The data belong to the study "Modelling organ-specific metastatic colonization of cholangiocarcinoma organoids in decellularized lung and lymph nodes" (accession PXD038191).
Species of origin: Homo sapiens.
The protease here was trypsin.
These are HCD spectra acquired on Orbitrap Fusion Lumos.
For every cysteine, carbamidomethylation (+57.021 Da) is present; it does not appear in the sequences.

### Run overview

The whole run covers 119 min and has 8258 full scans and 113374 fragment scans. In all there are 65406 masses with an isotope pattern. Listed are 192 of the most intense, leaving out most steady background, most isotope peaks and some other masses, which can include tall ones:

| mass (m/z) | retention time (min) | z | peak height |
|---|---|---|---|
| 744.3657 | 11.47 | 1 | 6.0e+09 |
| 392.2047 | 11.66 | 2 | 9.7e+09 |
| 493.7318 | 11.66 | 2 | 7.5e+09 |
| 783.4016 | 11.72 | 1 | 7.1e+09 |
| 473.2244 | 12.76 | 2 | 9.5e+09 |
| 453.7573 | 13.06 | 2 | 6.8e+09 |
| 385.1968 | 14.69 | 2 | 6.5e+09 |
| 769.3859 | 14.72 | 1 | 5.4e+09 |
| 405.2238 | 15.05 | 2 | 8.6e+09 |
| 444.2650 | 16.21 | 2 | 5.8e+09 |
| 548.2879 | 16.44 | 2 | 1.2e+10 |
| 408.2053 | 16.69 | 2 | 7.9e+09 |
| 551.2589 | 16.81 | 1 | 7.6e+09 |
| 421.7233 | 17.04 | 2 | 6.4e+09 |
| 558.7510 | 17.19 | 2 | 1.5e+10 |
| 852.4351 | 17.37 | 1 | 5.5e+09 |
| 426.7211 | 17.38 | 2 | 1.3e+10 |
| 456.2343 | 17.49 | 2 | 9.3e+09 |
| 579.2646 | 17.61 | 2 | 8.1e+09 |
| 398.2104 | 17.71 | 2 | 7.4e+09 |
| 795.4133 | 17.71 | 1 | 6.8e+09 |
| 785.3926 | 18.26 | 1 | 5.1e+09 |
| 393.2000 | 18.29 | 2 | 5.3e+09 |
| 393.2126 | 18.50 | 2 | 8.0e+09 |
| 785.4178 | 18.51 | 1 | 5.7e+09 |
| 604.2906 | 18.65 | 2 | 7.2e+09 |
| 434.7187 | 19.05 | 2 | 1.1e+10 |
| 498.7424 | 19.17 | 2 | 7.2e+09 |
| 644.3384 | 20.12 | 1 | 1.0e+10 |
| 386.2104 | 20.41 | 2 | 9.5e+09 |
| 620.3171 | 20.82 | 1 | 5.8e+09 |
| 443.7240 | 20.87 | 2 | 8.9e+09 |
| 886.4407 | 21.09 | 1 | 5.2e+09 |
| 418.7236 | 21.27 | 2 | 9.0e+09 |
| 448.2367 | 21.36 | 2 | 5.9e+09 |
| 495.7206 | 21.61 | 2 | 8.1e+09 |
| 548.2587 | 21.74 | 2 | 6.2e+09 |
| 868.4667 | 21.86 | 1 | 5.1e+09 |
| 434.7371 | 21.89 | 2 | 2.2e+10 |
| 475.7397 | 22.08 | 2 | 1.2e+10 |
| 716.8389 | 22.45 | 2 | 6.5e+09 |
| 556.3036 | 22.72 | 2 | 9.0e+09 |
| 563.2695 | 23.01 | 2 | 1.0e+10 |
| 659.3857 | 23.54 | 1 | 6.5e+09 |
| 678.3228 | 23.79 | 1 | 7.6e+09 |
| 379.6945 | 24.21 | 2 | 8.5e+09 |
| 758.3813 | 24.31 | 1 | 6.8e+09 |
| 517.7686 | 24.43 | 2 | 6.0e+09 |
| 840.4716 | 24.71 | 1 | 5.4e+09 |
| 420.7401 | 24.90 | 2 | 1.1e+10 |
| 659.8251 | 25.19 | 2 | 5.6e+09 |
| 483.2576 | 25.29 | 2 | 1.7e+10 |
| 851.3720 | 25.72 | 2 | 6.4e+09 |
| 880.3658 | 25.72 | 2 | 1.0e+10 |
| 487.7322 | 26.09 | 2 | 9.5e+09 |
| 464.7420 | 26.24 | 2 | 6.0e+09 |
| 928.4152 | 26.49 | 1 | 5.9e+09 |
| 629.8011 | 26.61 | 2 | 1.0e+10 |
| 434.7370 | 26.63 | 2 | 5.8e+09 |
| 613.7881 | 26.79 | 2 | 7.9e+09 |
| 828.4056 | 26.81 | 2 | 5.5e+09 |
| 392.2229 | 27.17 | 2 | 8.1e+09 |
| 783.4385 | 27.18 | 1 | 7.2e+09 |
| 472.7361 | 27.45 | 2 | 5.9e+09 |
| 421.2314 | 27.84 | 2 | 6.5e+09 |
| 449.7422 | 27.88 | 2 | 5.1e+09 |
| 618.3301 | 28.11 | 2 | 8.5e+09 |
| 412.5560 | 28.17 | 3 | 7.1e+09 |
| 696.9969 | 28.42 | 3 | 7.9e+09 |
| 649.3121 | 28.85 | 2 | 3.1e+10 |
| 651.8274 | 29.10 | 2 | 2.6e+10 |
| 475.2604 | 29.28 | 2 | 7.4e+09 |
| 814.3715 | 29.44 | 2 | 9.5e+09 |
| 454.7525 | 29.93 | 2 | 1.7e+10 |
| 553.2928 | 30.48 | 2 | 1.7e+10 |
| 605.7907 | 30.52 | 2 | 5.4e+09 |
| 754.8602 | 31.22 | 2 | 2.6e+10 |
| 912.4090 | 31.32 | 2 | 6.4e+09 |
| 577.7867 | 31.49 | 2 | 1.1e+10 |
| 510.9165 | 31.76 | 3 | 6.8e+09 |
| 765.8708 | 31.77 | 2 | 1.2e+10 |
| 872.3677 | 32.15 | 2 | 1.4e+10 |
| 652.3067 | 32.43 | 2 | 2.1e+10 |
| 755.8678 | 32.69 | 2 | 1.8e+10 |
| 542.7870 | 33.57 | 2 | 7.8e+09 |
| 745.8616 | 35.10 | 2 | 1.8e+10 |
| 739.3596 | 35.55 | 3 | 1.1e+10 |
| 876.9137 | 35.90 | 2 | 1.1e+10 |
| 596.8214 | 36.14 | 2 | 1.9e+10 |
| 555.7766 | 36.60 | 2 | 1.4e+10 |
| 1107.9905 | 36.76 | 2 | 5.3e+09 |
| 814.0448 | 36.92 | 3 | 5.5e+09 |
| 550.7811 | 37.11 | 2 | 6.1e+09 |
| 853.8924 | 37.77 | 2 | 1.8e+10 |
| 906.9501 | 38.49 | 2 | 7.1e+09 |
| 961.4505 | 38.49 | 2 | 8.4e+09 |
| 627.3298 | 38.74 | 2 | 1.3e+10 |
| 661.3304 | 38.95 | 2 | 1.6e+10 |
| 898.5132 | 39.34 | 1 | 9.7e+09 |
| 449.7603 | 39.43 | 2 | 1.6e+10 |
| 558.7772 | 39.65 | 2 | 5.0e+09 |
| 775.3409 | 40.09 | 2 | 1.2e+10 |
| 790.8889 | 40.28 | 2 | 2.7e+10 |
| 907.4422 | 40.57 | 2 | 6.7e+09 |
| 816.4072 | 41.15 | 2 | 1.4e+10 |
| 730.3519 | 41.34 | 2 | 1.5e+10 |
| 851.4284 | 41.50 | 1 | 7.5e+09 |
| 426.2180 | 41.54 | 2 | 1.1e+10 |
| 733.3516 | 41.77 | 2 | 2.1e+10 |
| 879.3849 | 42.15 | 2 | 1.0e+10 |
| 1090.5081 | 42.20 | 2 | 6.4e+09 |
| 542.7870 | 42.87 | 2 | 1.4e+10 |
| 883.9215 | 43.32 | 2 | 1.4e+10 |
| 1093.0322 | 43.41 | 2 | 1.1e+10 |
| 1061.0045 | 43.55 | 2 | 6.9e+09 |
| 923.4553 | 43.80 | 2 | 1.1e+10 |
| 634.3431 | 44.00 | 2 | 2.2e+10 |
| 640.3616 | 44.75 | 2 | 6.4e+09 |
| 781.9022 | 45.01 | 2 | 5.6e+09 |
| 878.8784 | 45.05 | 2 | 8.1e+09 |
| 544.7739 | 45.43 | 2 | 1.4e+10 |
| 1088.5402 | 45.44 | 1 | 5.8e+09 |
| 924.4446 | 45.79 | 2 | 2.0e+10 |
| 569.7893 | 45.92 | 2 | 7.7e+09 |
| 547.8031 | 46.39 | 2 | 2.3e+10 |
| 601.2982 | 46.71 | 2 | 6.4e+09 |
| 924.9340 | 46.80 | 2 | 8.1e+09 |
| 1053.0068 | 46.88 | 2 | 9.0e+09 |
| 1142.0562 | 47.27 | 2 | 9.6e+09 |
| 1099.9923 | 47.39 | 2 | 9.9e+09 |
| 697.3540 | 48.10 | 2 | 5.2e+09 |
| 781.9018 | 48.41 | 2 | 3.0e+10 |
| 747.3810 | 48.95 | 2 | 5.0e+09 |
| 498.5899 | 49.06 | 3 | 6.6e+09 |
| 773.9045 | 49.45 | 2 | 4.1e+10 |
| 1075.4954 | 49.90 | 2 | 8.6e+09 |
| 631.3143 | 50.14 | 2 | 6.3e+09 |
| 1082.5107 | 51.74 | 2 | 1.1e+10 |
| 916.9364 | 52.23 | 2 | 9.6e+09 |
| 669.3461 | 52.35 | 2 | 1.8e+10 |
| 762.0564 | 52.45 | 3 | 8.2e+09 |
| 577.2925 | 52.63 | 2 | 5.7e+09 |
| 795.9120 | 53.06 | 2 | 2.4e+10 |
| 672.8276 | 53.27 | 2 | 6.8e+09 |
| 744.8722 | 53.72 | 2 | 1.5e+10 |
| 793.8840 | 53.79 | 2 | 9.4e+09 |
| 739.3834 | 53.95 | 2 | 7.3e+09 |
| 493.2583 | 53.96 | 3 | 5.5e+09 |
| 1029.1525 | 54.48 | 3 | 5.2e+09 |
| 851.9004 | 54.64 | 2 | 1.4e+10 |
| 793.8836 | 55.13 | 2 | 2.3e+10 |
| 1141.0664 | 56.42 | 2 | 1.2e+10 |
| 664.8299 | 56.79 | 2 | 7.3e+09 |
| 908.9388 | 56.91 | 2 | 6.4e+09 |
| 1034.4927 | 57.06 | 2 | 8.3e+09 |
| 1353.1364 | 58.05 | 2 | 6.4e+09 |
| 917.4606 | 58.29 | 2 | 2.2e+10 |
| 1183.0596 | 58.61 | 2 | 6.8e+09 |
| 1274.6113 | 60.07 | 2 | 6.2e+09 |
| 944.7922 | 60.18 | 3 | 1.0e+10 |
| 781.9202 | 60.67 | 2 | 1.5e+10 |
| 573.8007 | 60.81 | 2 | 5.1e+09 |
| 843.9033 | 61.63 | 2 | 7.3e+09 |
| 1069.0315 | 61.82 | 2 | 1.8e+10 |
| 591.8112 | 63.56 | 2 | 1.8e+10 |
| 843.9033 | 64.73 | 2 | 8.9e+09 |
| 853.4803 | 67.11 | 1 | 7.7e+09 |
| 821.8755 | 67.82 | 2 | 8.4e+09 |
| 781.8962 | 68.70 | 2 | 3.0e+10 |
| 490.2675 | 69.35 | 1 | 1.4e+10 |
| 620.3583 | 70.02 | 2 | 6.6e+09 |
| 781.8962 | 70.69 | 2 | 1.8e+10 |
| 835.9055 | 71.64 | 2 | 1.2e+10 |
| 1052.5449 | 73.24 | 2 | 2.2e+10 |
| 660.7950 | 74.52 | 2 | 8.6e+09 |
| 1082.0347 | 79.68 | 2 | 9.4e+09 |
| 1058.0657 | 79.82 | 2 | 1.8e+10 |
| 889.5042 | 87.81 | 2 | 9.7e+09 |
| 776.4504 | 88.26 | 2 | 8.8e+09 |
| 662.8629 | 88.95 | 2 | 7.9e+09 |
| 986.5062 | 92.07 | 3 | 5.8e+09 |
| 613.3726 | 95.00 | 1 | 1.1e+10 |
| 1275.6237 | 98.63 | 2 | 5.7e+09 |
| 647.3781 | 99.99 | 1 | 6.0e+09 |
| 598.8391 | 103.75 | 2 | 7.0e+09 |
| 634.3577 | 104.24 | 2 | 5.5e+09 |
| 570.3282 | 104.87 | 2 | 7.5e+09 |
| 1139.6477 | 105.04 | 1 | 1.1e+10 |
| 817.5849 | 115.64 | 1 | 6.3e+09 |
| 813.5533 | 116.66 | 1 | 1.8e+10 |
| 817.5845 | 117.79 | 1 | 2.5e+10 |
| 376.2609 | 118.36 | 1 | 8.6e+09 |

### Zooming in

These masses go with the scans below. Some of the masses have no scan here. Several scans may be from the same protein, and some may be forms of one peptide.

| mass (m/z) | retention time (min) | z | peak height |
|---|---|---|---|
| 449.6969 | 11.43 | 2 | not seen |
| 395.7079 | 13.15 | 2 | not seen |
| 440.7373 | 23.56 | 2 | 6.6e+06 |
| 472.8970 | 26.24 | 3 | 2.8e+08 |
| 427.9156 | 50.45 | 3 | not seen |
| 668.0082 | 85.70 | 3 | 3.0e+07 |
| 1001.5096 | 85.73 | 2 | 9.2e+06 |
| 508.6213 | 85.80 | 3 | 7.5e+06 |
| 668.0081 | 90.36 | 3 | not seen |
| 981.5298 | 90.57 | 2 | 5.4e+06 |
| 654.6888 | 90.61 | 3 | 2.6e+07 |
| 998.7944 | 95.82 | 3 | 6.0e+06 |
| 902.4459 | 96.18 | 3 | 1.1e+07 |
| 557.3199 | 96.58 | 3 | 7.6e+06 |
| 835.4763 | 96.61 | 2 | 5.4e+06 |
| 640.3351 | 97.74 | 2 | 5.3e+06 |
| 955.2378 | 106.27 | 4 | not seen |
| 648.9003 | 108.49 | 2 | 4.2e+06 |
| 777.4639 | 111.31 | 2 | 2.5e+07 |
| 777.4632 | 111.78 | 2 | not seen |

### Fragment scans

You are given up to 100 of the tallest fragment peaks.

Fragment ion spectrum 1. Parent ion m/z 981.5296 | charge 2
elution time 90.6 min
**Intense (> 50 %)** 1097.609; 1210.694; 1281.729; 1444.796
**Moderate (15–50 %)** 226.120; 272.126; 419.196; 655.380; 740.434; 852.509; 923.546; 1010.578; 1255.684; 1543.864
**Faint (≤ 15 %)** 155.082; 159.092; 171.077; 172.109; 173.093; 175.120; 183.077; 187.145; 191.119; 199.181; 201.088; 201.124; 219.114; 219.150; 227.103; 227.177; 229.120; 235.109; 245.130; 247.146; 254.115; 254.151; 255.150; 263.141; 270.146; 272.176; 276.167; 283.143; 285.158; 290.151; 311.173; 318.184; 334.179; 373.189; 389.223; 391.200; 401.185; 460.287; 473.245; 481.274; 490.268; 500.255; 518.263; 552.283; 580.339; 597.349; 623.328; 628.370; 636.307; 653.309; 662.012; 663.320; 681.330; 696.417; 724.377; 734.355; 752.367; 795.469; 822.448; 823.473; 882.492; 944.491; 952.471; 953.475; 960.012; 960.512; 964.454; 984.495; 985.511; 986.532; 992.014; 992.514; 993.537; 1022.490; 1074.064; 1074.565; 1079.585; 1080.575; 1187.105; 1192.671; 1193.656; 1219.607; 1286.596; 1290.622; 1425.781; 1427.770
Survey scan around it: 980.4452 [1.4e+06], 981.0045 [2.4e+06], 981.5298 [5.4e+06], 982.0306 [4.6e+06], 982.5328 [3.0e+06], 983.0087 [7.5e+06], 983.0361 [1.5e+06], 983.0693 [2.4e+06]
Sequence: EAAFVYAISSAGVVHAITR
Assignment confidence: 99%
Could also be: none
From: Protein Wnt-2b (WNT2B, Q93097)
Identified fragments: a2 (173.093), y1 (175.120), b2-18 (183.077), AF-28 internal (191.119), b2 (201.088), IS internal (201.124), AF internal (219.114), FV-28 internal (219.150), YA internal (235.109), FV internal (247.146), b3-18 (254.115), VY internal (263.141), b3 (272.126), y2 (276.167), AAF internal (290.151), AFV internal (318.184), VYA internal (334.179), AAFV internal (389.223), a4 (391.200), b4-18 (401.185), b4 (419.196), y4 (460.287), a5 (490.268), b5-18 (500.255), b5 (518.263), y5 (597.349), b6-18 (663.320), b6 (681.330), y6 (696.417), b7-18 (734.355), b7 (752.367), y8 (852.509), y9 (923.546), y10 (1010.578), y11-17 (1080.575), y11 (1097.609), y12 (1210.694), y13 (1281.729), y14-17 (1427.770), y14 (1444.796), y15 (1543.864)

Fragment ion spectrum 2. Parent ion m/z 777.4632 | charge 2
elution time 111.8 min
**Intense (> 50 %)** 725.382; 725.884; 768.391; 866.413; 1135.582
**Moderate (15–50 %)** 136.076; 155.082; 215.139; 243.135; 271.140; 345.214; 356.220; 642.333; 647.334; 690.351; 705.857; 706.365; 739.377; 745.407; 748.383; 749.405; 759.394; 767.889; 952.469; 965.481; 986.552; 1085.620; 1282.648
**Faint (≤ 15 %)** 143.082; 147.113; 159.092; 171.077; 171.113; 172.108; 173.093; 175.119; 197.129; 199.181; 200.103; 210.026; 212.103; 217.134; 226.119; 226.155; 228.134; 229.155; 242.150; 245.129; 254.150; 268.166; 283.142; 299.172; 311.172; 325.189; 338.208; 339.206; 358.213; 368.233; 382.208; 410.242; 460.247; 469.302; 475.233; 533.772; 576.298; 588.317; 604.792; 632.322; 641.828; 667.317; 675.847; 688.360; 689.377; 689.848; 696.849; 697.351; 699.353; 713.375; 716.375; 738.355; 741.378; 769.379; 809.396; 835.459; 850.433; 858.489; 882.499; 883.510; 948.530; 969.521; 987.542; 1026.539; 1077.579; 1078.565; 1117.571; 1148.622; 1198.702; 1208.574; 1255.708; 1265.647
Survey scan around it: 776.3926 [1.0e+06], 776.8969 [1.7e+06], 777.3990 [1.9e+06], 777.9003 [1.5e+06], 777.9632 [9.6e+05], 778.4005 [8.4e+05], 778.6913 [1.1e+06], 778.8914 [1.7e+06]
Sequence: EILIVQILATDPTK
Assignment confidence: 90%
Could also be: none
From: A disintegrin and metalloproteinase with thrombospondin motifs 5 (ADAMTS5, Q9UNA0)
Identified fragments: y1 (147.113), a2 (215.139), b2 (243.135), b3-18 (338.208), y3 (345.214), b3 (356.220), y4 (460.247), b4 (469.302), y6 (632.322), y7 (745.407), y8 (858.489), y9-17 (969.521), y9 (986.552), y10 (1085.620), y11 (1198.702)

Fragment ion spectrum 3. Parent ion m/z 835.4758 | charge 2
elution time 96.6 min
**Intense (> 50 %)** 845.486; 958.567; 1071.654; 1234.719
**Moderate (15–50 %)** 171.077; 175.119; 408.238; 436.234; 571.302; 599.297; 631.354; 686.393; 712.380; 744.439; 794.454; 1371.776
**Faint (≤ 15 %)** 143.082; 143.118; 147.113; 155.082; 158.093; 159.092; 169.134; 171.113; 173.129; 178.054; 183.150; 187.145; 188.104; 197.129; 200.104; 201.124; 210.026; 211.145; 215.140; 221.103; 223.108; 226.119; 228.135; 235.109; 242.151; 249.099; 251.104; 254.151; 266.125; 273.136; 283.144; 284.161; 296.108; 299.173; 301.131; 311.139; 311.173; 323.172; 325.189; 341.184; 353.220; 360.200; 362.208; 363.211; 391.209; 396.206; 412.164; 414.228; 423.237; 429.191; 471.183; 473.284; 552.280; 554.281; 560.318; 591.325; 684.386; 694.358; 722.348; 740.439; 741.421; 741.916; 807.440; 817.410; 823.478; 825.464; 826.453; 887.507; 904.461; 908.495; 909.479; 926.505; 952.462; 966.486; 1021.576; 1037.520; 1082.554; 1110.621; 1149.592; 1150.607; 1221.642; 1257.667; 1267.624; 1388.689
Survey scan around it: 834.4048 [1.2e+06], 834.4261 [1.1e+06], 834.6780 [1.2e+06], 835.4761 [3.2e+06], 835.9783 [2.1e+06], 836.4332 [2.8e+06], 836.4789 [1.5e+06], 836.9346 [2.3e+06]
Sequence: GLQHYLLTLASIANR
Assignment confidence: 99%
Could also be: none
From: A disintegrin and metalloproteinase with thrombospondin motifs 5 (ADAMTS5, Q9UNA0)
Identified fragments: a2 (143.118), y1-17 (158.093), b2 (171.113), SI-28 internal (173.129), y1 (175.119), LT-28 internal (187.145), LT-18 internal (197.129), SI internal (201.124), LT internal (215.140), LQ internal (242.151), QH internal (266.125), HY-28 internal (273.136), b3 (299.173), HY internal (301.131), y3 (360.200), a4 (408.238), QHY internal (429.191), b4 (436.234), y4 (473.284), y5 (560.318), a5 (571.302), b5 (599.297), y6 (631.354), a6 (684.386), y12(2+) (686.393), b6 (712.380), y13-18(2+) (741.421), y13-17(2+) (741.916), y7 (744.439), b7 (825.464), y8 (845.486), b8-18 (908.495), b8-17 (909.479), b8 (926.505), y9 (958.567), y10 (1071.654), y11 (1234.719), y12 (1371.776)
Further peaks fit a co-eluting peptide: SYTVAIAGYALAQMGR [z=2] - b2 (251.104), y9 (966.486), y10 (1037.520), y11 (1150.607), y12 (1221.642)

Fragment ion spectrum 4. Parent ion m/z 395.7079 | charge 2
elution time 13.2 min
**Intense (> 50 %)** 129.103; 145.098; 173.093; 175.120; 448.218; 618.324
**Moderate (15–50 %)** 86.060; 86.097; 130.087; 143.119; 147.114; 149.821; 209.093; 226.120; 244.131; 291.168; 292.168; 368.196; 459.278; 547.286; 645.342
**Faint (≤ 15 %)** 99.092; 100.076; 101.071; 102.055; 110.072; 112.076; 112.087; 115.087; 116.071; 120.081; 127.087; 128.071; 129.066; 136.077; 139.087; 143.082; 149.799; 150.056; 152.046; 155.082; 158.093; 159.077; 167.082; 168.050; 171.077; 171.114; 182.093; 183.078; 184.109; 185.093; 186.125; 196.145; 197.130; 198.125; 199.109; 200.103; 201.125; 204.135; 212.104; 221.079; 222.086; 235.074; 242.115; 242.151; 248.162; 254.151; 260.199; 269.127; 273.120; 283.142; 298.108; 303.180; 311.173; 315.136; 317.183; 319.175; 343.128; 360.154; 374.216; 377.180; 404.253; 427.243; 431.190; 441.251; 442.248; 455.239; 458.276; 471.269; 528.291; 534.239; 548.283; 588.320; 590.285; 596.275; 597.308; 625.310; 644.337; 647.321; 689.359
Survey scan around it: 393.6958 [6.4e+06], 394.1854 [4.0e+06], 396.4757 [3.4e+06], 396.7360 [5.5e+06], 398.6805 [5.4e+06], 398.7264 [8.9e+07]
Sequence: TAAVASDR
Assignment confidence: 99%
Could also be: none
From: Tubulointerstitial nephritis antigen-like (TINAGL1, Q9GZM7)
Identified fragments: imm(R-17) (112.087), a2 (145.098), b2-18 (155.082), y1-17 (158.093), b2 (173.093), y1 (175.120), b3-18 (226.120), AAV internal (242.151), b3 (244.131), y2-17 (273.120), y3-17 (360.154), y3 (377.180), y4-17 (431.190), y4 (448.218), y5 (547.286), y6 (618.324), y7 (689.359)

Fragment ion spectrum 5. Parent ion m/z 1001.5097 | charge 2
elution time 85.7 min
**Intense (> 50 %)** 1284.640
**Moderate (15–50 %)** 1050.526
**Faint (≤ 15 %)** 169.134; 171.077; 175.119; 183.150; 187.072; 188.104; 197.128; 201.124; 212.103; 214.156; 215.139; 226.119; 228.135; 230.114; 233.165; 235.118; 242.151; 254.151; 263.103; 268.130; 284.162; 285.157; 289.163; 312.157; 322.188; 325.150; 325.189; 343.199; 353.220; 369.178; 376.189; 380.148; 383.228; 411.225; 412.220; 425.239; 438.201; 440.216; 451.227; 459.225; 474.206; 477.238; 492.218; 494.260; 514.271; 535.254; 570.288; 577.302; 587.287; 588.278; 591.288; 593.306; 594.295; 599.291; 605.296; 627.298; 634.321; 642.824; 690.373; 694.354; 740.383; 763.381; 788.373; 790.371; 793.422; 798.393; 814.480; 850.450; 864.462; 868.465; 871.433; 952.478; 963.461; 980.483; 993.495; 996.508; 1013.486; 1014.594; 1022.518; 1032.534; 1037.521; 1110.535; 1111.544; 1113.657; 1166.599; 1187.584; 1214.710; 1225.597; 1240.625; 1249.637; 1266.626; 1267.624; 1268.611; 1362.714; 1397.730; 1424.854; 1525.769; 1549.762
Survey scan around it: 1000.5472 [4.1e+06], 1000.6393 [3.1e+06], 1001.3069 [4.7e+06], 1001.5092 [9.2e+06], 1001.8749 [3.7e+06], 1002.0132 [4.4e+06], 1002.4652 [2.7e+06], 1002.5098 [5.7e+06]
Sequence: FDLTQIPHGEAVTAAEFR
Assignment confidence: 99%
Could also be: none
From: Bone morphogenetic protein 5 (BMP5, P22003)
Identified fragments: y1 (175.119), GE internal (187.072), LT-18 internal (197.128), VT internal (201.124), TQ-18 internal (212.103), QI-28 internal (214.156), LT internal (215.139), TQ internal (230.114), PH internal (235.118), QI internal (242.151), b2 (263.103), y2 (322.188), LTQ-18 internal (325.189), LTQ internal (343.199), b3 (376.189), y3 (451.227), b4-18 (459.225), b4 (477.238), PHGEA internal (492.218), a5 (577.302), b5-18 (587.287), PHGEAV internal (591.288), y5 (593.306), y11(2+) (594.295), b5 (605.296), y12(2+) (642.824), y6 (694.354), y7 (793.422), y8 (864.462), y9 (993.495), y10 (1050.526), y11 (1187.584), y12-18 (1266.626), y12-17 (1267.624), y12 (1284.640), y13 (1397.730), y14 (1525.769)

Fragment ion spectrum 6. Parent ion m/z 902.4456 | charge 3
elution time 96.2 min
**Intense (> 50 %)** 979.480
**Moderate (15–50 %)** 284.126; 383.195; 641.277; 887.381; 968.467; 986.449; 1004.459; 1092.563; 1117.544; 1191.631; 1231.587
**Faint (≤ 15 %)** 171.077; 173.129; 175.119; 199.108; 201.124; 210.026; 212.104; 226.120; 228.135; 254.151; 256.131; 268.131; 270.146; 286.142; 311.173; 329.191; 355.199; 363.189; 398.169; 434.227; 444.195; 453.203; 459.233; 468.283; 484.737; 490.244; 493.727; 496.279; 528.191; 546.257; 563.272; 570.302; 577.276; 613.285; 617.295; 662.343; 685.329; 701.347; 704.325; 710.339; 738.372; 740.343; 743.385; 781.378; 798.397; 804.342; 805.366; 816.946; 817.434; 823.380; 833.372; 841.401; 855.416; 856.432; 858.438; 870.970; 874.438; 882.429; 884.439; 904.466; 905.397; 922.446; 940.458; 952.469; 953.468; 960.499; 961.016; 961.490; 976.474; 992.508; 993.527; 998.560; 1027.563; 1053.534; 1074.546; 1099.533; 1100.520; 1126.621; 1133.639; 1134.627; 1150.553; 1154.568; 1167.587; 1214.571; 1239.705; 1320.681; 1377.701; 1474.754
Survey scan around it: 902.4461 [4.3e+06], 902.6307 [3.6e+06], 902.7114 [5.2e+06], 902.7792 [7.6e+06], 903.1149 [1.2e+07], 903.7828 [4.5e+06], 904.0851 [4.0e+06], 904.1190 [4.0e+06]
Sequence: NM(ox)HEIYTVLNPGEVLPTAFEASEK
Assignment confidence: 98%
Could also be: none
From: Tubulointerstitial nephritis antigen-like (TINAGL1, Q9GZM7)
Identified fragments: TV-28 internal (173.129), PT internal (199.108), TV internal (201.124), NP internal (212.104), LN internal (228.135), GEV-18 internal (268.131), PTA internal (270.146), PGE internal (284.126), GEV internal (286.142), y3 (363.189), PGEV internal (383.195), NPGE internal (398.169), y4 (434.227), b7-18(2+) (444.195), b7(2+) (453.203), y9(2+) (490.244), b8-18(2+) (493.727), PGEVL internal (496.279), b4 (528.191), PTAFE internal (546.257), y5 (563.272), b5-64 (577.276), a5 (613.285), PTAFEA internal (617.295), b5 (641.277), y6 (710.339), b6-64 (740.343), y7 (781.378), b6 (804.342), b15-17(2+) (855.416), y8 (882.429), b7-18 (887.381), b7 (905.397), b8-64 (940.458), y9 (979.480), b8-18 (986.449), b8 (1004.459), y10-18 (1074.546), y10 (1092.563), b9-18 (1099.533), b9-17 (1100.520), b9 (1117.544), b10-64 (1167.587), y11 (1191.631), b10-17 (1214.571), b10 (1231.587), y12 (1320.681), y13 (1377.701), y14 (1474.754)

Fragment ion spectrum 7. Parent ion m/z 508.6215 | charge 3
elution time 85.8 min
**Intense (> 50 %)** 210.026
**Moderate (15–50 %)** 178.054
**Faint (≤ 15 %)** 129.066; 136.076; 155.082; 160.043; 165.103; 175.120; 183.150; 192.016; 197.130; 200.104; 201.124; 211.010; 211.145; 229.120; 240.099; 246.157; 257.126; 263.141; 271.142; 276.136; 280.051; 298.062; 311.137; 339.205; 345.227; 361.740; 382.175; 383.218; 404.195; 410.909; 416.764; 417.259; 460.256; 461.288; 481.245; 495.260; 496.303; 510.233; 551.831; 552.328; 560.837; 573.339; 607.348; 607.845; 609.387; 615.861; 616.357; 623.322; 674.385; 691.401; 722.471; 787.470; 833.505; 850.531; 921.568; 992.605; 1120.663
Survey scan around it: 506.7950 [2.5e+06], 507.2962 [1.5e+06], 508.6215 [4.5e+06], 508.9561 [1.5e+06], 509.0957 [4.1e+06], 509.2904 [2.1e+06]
Sequence: GAFQQAAQILLHAR
Assignment confidence: 99%
Could also be: none
From: Sushi, von Willebrand factor type A, EGF and pentraxin domain-containing protein 1 (SVEP1, Q4LDE5)
Identified fragments: b2 (129.066), y1 (175.120), y2 (246.157), QAA internal (271.142), b3 (276.136), y6(2+) (361.740), y3 (383.218), b4 (404.195), y7-17(2+) (417.259), y8(2+) (461.288), y4 (496.303), y10-17(2+) (552.328), y10(2+) (560.837), y5 (609.387), y11-17(2+) (616.357), y6 (722.471), y7-17 (833.505), y7 (850.531), y8 (921.568), y9 (992.605), y10 (1120.663)

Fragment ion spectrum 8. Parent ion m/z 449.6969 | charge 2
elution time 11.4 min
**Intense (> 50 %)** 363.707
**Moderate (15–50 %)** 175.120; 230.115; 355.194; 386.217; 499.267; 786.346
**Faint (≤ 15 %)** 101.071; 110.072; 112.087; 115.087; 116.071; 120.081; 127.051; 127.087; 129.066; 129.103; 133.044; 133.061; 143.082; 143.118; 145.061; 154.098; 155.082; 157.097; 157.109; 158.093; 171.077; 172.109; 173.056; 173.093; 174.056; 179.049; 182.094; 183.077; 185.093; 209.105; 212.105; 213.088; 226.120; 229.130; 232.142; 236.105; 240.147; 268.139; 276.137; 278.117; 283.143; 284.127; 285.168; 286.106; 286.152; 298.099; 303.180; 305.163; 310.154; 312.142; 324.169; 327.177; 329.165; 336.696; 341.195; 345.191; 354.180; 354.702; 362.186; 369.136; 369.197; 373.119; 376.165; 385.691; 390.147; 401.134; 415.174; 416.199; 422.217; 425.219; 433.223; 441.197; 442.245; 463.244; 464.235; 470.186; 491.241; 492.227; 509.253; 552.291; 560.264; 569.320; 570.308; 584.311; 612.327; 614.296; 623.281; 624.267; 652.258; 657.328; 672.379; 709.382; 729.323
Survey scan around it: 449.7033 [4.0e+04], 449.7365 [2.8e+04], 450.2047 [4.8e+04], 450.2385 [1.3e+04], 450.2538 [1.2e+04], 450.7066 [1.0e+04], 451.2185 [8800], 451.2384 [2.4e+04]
Sequence: QATAHCPN
Assignment confidence: 25%
Could also be: none
From: Tubulointerstitial nephritis antigen-like (TINAGL1, Q9GZM7), if the peptide is right
Identified fragments: a1 (101.071), imm(H) (110.072), imm(C(cam)) (133.044), y1 (133.061), a2 (172.109), b2-18 (182.094), b2-17 (183.077), y2-18 (212.105), y2-17 (213.088), y2 (230.115), b3-18 (283.143), b3-17 (284.127), b4-18 (354.180), y3-17 (373.119), y3 (390.147), b5-18 (491.241), b5-17 (492.227), b5 (509.253), b6-17 (652.258)

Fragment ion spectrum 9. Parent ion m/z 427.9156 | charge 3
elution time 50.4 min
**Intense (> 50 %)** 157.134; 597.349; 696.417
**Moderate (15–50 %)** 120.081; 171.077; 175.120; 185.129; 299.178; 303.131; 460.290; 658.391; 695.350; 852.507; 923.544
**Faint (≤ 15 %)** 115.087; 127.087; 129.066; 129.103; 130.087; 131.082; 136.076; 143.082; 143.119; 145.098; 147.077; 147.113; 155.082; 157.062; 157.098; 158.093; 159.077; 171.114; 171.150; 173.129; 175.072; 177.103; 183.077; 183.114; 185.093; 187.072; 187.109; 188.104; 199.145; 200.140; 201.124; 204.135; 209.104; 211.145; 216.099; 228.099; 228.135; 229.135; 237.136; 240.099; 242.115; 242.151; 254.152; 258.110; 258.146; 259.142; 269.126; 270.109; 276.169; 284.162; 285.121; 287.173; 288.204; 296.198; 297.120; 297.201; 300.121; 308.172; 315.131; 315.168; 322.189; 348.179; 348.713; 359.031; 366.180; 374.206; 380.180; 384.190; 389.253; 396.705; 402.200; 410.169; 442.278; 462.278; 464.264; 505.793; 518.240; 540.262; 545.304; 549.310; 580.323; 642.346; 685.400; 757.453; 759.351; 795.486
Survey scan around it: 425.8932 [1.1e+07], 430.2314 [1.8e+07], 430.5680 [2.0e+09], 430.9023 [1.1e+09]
Relative to scan 1, this peptide measures about 680.32 Da lighter. The peaks in common include scan 1's y1, y2, y4, y5, y6, y8 and y9.
Sequence: AISSAGVVHAITR
Assignment confidence: 99%
Could also be: none
From: Protein Wnt-2b (WNT2B, Q93097)
Identified fragments: AG internal (129.066), GV-28 internal (129.103), SA-28 internal (131.082), SS-28 internal (147.077), SS-18 internal (157.062), GV internal (157.098), a2 (157.134), y1-17 (158.093), SA internal (159.077), VV-28 internal (171.150), IS-28 internal (173.129), SS internal (175.072), y1 (175.120), IS-18 internal (183.114), b2 (185.129), VV internal (199.145), IS internal (201.124), HA internal (209.104), SAG internal (216.099), AGV internal (228.135), VH internal (237.136), b3-18 (254.152), y2-17 (259.142), y2 (276.169), y5(2+) (299.178), SSAG internal (303.131), VHA internal (308.172), SAGV internal (315.168), HAI internal (322.189), y6(2+) (348.713), y3 (389.253), y4-18 (442.278), y4 (460.290), y9(2+) (462.278), y10(2+) (505.793), b12-18(2+) (545.304), y11(2+) (549.310), y5-17 (580.323), y5 (597.349), y6 (696.417), y7 (795.486), y8 (852.507), y9 (923.544)

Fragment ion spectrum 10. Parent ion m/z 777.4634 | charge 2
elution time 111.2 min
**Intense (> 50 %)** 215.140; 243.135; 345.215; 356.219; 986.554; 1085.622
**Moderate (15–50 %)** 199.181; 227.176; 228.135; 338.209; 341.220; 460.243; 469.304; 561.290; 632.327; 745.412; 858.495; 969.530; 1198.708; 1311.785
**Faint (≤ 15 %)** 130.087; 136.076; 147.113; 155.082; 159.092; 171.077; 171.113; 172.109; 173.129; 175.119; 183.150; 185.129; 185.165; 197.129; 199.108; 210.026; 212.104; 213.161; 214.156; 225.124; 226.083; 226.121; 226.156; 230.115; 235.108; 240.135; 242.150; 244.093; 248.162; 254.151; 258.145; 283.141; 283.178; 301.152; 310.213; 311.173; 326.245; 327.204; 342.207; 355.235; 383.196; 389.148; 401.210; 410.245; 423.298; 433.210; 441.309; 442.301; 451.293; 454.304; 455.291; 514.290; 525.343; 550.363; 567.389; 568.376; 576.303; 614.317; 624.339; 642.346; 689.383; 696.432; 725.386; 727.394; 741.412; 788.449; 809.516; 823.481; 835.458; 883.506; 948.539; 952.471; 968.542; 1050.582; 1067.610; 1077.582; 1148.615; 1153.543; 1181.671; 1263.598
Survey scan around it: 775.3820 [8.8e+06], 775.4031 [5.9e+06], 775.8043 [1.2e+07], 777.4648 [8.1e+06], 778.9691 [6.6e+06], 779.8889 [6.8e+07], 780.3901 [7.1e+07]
The same precursor as scan 2. The peaks in common include scan 2's y3, y4, y6, y7, y8, y9, y10 and y11.
Sequence: EILIVQILATDPTK
Assignment confidence: 99%
Could also be: none
From: A disintegrin and metalloproteinase with thrombospondin motifs 5 (ADAMTS5, Q9UNA0)
Identified fragments: y1-17 (130.087), y1 (147.113), PT-28 internal (171.113), LA internal (185.129), IV-28 internal (185.165), PT internal (199.108), IL-28 internal (199.181), IV internal (213.161), QI-28 internal (214.156), a2 (215.140), b2-18 (225.124), IL internal (227.176), VQ internal (228.135), QI internal (242.150), b2 (243.135), y2 (248.162), LIV internal (326.245), y3-18 (327.204), b3-18 (338.209), IVQ internal (341.220), y3 (345.215), QIL internal (355.235), b3 (356.219), a4 (441.309), b4-18 (451.293), LIVQ internal (454.304), y4 (460.243), b4 (469.304), b5-18 (550.363), y5 (561.290), b5 (568.376), y6-18 (614.317), y6 (632.327), b6 (696.432), y7-18 (727.394), y7 (745.412), b7 (809.516), y8 (858.495), y9-18 (968.542), y9-17 (969.530), y9 (986.554), y10-18 (1067.610), y10 (1085.622), y11 (1198.708), y12 (1311.785)

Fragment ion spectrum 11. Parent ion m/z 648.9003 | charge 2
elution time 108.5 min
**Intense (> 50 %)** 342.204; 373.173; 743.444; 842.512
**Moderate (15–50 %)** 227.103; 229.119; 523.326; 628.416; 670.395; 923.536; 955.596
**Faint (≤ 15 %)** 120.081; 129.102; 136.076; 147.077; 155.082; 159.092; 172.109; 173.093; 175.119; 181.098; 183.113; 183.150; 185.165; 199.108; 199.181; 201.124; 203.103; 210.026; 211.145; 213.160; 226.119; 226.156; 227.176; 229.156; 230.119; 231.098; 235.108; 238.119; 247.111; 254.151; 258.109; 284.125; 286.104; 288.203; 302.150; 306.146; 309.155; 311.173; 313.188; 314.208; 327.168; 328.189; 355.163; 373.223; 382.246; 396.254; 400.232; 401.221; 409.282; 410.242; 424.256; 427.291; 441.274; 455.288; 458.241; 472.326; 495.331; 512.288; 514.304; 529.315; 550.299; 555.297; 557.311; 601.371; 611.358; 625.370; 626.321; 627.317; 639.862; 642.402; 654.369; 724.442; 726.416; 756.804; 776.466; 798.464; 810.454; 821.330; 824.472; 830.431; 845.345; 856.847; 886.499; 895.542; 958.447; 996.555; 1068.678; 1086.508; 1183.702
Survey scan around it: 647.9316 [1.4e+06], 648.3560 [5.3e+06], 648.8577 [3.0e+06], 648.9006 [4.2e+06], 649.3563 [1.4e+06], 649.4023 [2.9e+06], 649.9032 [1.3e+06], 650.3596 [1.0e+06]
Sequence: LDLLVDGVLALR
Assignment confidence: 99%
Could also be: none
From: Tumor necrosis factor ligand superfamily member 12 (TNFSF12, O43508)
Identified fragments: y1 (175.119), a2 (201.124), b2 (229.119), y2 (288.203), a3 (314.208), LVD internal (328.189), b3 (342.204), a4 (427.291), DLLV internal (441.274), b4 (455.288), y4 (472.326), y6 (628.416), y7 (743.444), y8 (842.512), y9 (955.596), y10 (1068.678), y11 (1183.702)

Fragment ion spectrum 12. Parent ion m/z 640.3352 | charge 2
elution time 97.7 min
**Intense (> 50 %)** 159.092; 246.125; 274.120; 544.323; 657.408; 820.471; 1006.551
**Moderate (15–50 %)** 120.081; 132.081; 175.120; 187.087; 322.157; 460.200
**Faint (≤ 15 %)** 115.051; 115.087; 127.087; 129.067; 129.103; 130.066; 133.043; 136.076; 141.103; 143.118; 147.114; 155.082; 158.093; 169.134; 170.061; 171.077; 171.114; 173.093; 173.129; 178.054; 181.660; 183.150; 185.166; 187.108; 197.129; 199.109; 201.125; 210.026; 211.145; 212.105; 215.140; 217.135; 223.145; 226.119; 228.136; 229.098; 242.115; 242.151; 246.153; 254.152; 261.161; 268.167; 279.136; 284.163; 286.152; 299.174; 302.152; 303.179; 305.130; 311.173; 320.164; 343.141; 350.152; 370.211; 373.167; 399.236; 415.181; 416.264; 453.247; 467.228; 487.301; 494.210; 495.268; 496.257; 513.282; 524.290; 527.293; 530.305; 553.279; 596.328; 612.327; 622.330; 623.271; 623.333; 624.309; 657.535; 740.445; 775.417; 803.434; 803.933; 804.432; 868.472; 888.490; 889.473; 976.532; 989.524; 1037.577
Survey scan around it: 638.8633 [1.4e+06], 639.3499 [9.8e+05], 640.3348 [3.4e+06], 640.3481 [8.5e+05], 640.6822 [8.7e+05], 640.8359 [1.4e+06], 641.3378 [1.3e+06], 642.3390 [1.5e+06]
Sequence: SWWYIGALGAR
Assignment confidence: 99%
Could also be: none
From: Protein Wnt-2b (WNT2B, Q93097)
Identified fragments: GA internal (129.067), imm(Y) (136.076), IG-28 internal (143.118), y1-17 (158.093), imm(W) (159.092), IG internal (171.114), y1 (175.120), IGA internal (242.151), a2 (246.125), b2 (274.120), y3-17 (286.152), GALG internal (299.174), y3 (303.179), WY-28 internal (322.157), WY internal (350.152), WW internal (373.167), y4-17 (399.236), y4 (416.264), b3 (460.200), y5 (487.301), y9-17(2+) (495.268), y6-17 (527.293), y6 (544.323), y7 (657.408), y8 (820.471), y9-17 (989.524), y9 (1006.551)

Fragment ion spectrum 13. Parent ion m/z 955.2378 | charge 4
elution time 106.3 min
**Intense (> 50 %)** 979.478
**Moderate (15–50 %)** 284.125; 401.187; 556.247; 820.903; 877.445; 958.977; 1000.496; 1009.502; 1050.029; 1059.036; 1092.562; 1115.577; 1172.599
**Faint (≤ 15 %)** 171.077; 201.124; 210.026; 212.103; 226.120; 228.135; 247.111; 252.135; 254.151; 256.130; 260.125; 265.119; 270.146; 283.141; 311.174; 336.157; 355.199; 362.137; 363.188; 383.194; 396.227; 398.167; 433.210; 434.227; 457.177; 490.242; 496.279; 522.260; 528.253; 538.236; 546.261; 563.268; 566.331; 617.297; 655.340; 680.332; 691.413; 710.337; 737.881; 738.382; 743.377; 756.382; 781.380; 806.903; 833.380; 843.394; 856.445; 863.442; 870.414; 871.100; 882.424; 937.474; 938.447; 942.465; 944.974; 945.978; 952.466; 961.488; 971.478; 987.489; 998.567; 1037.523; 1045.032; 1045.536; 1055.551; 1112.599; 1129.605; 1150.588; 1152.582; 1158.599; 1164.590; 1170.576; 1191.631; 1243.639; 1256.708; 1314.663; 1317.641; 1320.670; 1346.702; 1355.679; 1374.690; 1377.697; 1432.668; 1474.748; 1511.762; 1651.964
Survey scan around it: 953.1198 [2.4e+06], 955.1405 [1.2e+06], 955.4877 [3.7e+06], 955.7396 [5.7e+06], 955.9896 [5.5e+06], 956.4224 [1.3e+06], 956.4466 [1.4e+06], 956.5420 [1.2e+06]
Compared with scan 6, the neutral mass is about 1112.61 Da heavier. The peaks in common include scan 6's y8, y9, y9(2+), y10, y11, y12, y13 and y14. Moved by the same mass, divided by the ion's charge: scan 6's b7(2+) to 1009.502 (b18(2+) here).
Sequence: LGTIRPSSSVMNMHEIYTVLNPGEVLPTAFEASEK
Assignment confidence: 99%
Could also be: none
From: Tubulointerstitial nephritis antigen-like (TINAGL1, Q9GZM7)
Identified fragments: TV internal (201.124), NP internal (212.103), LN internal (228.135), YT-18 internal (247.111), PTA-18 internal (252.135), b3-18 (254.151), YT internal (265.119), PTA internal (270.146), PGE internal (284.125), y3 (363.188), PGEV internal (383.194), NPGE internal (398.167), y4 (434.227), y9(2+) (490.242), PGEVL internal (496.279), PTAFE internal (546.261), y5 (563.268), PTAFEA internal (617.297), y6 (710.337), y14(2+) (737.881), y14(2+) iso1 (738.382), b14(2+) (756.382), y7 (781.380), b15(2+) (820.903), b16(2+) (877.445), y8 (882.424), b17(2+) (958.977), y9 (979.478), b10 (998.567), b18-18(2+) (1000.496), b18(2+) (1009.502), b19-18(2+) (1050.029), b19(2+) (1059.036), y10 (1092.562), b20(2+) (1115.577), b11 (1129.605), b32(3+) (1152.582), b21(2+) (1172.599), y11 (1191.631), b12 (1243.639), y12 (1320.670), a13 (1346.702), b13 (1374.690), y13 (1377.697), y14 (1474.748), b14 (1511.762)

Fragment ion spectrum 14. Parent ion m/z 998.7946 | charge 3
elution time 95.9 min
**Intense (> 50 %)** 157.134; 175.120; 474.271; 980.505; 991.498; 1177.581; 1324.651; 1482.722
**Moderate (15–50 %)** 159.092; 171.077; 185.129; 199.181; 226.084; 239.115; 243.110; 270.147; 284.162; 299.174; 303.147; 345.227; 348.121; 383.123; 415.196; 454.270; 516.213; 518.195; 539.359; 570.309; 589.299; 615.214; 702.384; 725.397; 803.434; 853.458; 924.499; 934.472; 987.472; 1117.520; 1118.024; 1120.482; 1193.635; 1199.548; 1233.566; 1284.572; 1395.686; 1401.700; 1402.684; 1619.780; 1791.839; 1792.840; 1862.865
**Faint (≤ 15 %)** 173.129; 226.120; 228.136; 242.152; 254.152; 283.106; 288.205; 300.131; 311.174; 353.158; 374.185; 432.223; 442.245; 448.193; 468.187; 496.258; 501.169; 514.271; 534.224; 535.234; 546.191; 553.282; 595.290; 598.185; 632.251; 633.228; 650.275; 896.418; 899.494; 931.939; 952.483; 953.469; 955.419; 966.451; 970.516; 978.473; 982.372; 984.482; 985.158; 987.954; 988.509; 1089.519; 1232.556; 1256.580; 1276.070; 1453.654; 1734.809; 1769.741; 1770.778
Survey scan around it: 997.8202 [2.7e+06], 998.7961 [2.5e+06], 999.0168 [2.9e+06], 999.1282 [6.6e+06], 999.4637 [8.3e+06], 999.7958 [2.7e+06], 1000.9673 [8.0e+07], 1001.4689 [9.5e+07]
Sequence: AINQGNYGWQAGN(deam)HSAFWGMTLDEGIR
Assignment confidence: 98%
Could also be: none
From: Tubulointerstitial nephritis antigen-like (TINAGL1, Q9GZM7)
Identified fragments: a2 (157.134), imm(W) (159.092), y1 (175.120), b2 (185.129), IN internal (228.136), NQ internal (243.110), y2 (288.205), b3 (299.174), NQG internal (300.131), y3 (345.227), y4 (474.271), y9(2+) (496.258), YGWQ internal (535.234), y5 (589.299), y6 (702.384), y7 (803.434), y16(2+) (896.418), y17(2+) (931.939), y8 (934.472), y9 (991.498), y20(2+) (1117.520), y20(2+) iso1 (1118.024), y10 (1177.581), y23-17(2+) (1276.070), y23(2+) (1284.572), y11 (1324.651), y12 (1395.686), y26-17(2+) (1453.654), y13 (1482.722), y14 (1619.780), y15 (1734.809), y16 (1791.839), y16 iso1 (1792.840), y17 (1862.865)

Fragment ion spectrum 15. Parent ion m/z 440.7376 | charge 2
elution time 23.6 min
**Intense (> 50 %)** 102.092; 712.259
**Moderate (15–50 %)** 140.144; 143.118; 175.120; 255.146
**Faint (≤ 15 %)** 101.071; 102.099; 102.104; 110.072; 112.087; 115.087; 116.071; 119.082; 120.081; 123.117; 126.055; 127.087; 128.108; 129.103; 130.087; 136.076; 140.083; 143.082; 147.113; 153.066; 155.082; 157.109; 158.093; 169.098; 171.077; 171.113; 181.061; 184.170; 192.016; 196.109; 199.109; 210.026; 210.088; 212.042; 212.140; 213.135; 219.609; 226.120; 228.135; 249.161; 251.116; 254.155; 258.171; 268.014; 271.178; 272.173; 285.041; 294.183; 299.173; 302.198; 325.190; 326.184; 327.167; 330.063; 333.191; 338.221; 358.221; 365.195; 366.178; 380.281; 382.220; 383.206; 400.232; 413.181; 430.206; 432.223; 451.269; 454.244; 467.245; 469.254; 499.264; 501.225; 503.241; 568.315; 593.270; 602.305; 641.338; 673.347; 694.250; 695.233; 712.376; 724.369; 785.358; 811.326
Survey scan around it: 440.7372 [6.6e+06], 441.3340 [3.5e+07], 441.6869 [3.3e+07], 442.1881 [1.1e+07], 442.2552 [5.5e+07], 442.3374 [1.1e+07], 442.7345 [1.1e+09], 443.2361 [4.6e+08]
Sequence: RTGDYLR
Assignment confidence: 90%
Could also be: none
From: Protein Wnt-2b (WNT2B, Q93097)
Identified fragments: imm(R-17) (112.087), imm(Y) (136.076), y1-18 (157.109), y1-17 (158.093), y1 (175.120), y2-17 (271.178), b4-17 (413.181), b4 (430.206), prec-17(2+) (432.223), y3 (451.269), b5 (593.270), y6 (724.369)

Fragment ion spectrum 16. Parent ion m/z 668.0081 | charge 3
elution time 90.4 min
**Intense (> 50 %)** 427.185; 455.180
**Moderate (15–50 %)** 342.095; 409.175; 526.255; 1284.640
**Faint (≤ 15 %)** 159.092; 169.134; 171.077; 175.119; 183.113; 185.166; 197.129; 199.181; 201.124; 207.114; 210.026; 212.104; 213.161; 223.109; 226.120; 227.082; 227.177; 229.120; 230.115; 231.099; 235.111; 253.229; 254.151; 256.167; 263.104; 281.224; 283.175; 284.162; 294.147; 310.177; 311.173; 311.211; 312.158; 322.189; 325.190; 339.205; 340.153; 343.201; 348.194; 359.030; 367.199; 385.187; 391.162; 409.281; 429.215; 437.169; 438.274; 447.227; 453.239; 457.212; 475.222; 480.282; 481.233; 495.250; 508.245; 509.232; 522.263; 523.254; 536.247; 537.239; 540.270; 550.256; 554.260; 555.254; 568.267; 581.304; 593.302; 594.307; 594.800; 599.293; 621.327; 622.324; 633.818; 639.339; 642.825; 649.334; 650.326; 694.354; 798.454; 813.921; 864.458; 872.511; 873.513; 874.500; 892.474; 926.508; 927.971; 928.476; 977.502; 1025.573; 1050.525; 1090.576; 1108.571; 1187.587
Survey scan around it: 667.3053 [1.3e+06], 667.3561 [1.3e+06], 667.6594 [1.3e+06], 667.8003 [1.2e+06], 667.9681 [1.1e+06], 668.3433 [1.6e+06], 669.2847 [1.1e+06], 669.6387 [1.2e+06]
The same neutral mass as scan 5, in a different charge state, but 5 min later. Recurring here: scan 5's y2, y5, y6, y8, y10, y11, y12 and y12(2+).
Sequence: FDLTQIPHGEAVTAAEFR
Assignment confidence: 90%
Could also be: none
From: Bone morphogenetic protein 5 (BMP5, P22003)
Identified fragments: y1 (175.119), y3(2+) (226.120), a2 (235.111), b2 (263.104), y2 (322.189), a3 (348.194), y5 (593.302), y12-18(2+) (633.818), y12(2+) (642.825), y6 (694.354), y15(2+) (813.921), y8 (864.458), y17(2+) (927.971), y17(2+) iso1 (928.476), y10 (1050.525), y11 (1187.587), y12 (1284.640)

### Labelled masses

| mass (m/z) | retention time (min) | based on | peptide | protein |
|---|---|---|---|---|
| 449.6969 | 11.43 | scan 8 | QATAHCPN (only a guess) | TINAGL1, if the peptide is right |
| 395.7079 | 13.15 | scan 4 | TAAVASDR | TINAGL1 |
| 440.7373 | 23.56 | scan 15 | RTGDYLR | WNT2B |
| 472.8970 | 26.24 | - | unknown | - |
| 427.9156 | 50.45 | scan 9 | AISSAGVVHAITR | WNT2B |
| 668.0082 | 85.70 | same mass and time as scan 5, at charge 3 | FDLTQIPHGEAVTAAEFR | BMP5 |
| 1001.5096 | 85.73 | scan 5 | FDLTQIPHGEAVTAAEFR | BMP5 |
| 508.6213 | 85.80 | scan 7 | GAFQQAAQILLHAR | SVEP1 |
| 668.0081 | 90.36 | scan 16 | FDLTQIPHGEAVTAAEFR | BMP5 |
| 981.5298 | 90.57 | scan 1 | EAAFVYAISSAGVVHAITR | WNT2B |
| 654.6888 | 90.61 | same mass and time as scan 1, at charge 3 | EAAFVYAISSAGVVHAITR | WNT2B |
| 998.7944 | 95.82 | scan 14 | AINQGNYGWQAGN(deam)HSAFWGMTLDEGIR | TINAGL1 |
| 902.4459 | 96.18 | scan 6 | NM(ox)HEIYTVLNPGEVLPTAFEASEK | TINAGL1 |
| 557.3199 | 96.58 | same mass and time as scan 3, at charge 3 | GLQHYLLTLASIANR | ADAMTS5 |
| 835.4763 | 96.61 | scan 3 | GLQHYLLTLASIANR | ADAMTS5 |
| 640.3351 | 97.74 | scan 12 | SWWYIGALGAR | WNT2B |
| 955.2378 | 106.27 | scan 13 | LGTIRPSSSVMNMHEIYTVLNPGEVLPTAFEASEK | TINAGL1 |
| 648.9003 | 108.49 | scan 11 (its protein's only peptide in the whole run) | LDLLVDGVLALR | TNFSF12 (rests on one peptide) |
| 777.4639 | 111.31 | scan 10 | EILIVQILATDPTK | ADAMTS5 |
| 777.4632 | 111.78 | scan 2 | EILIVQILATDPTK | ADAMTS5 |

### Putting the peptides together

- Scans 1, 9, 12 and 15: 4 peptides of Protein Wnt-2b (WNT2B, Q93097). These scans cover residues 59-69, 138-156 and 260-266 of its 391 residues.
- Scans 2, 3 and 10: 2 peptides of A disintegrin and metalloproteinase with thrombospondin motifs 5 (ADAMTS5, Q9UNA0). These scans cover residues 286-300 and 828-841 of its 930 residues.
- Scans 4, 6, 13 and 14: 4 peptides of Tubulointerstitial nephritis antigen-like (TINAGL1, Q9GZM7). These scans cover residues 149-175, 178-212 and 234-241 of its 467 residues. Scan 8 may belong here too.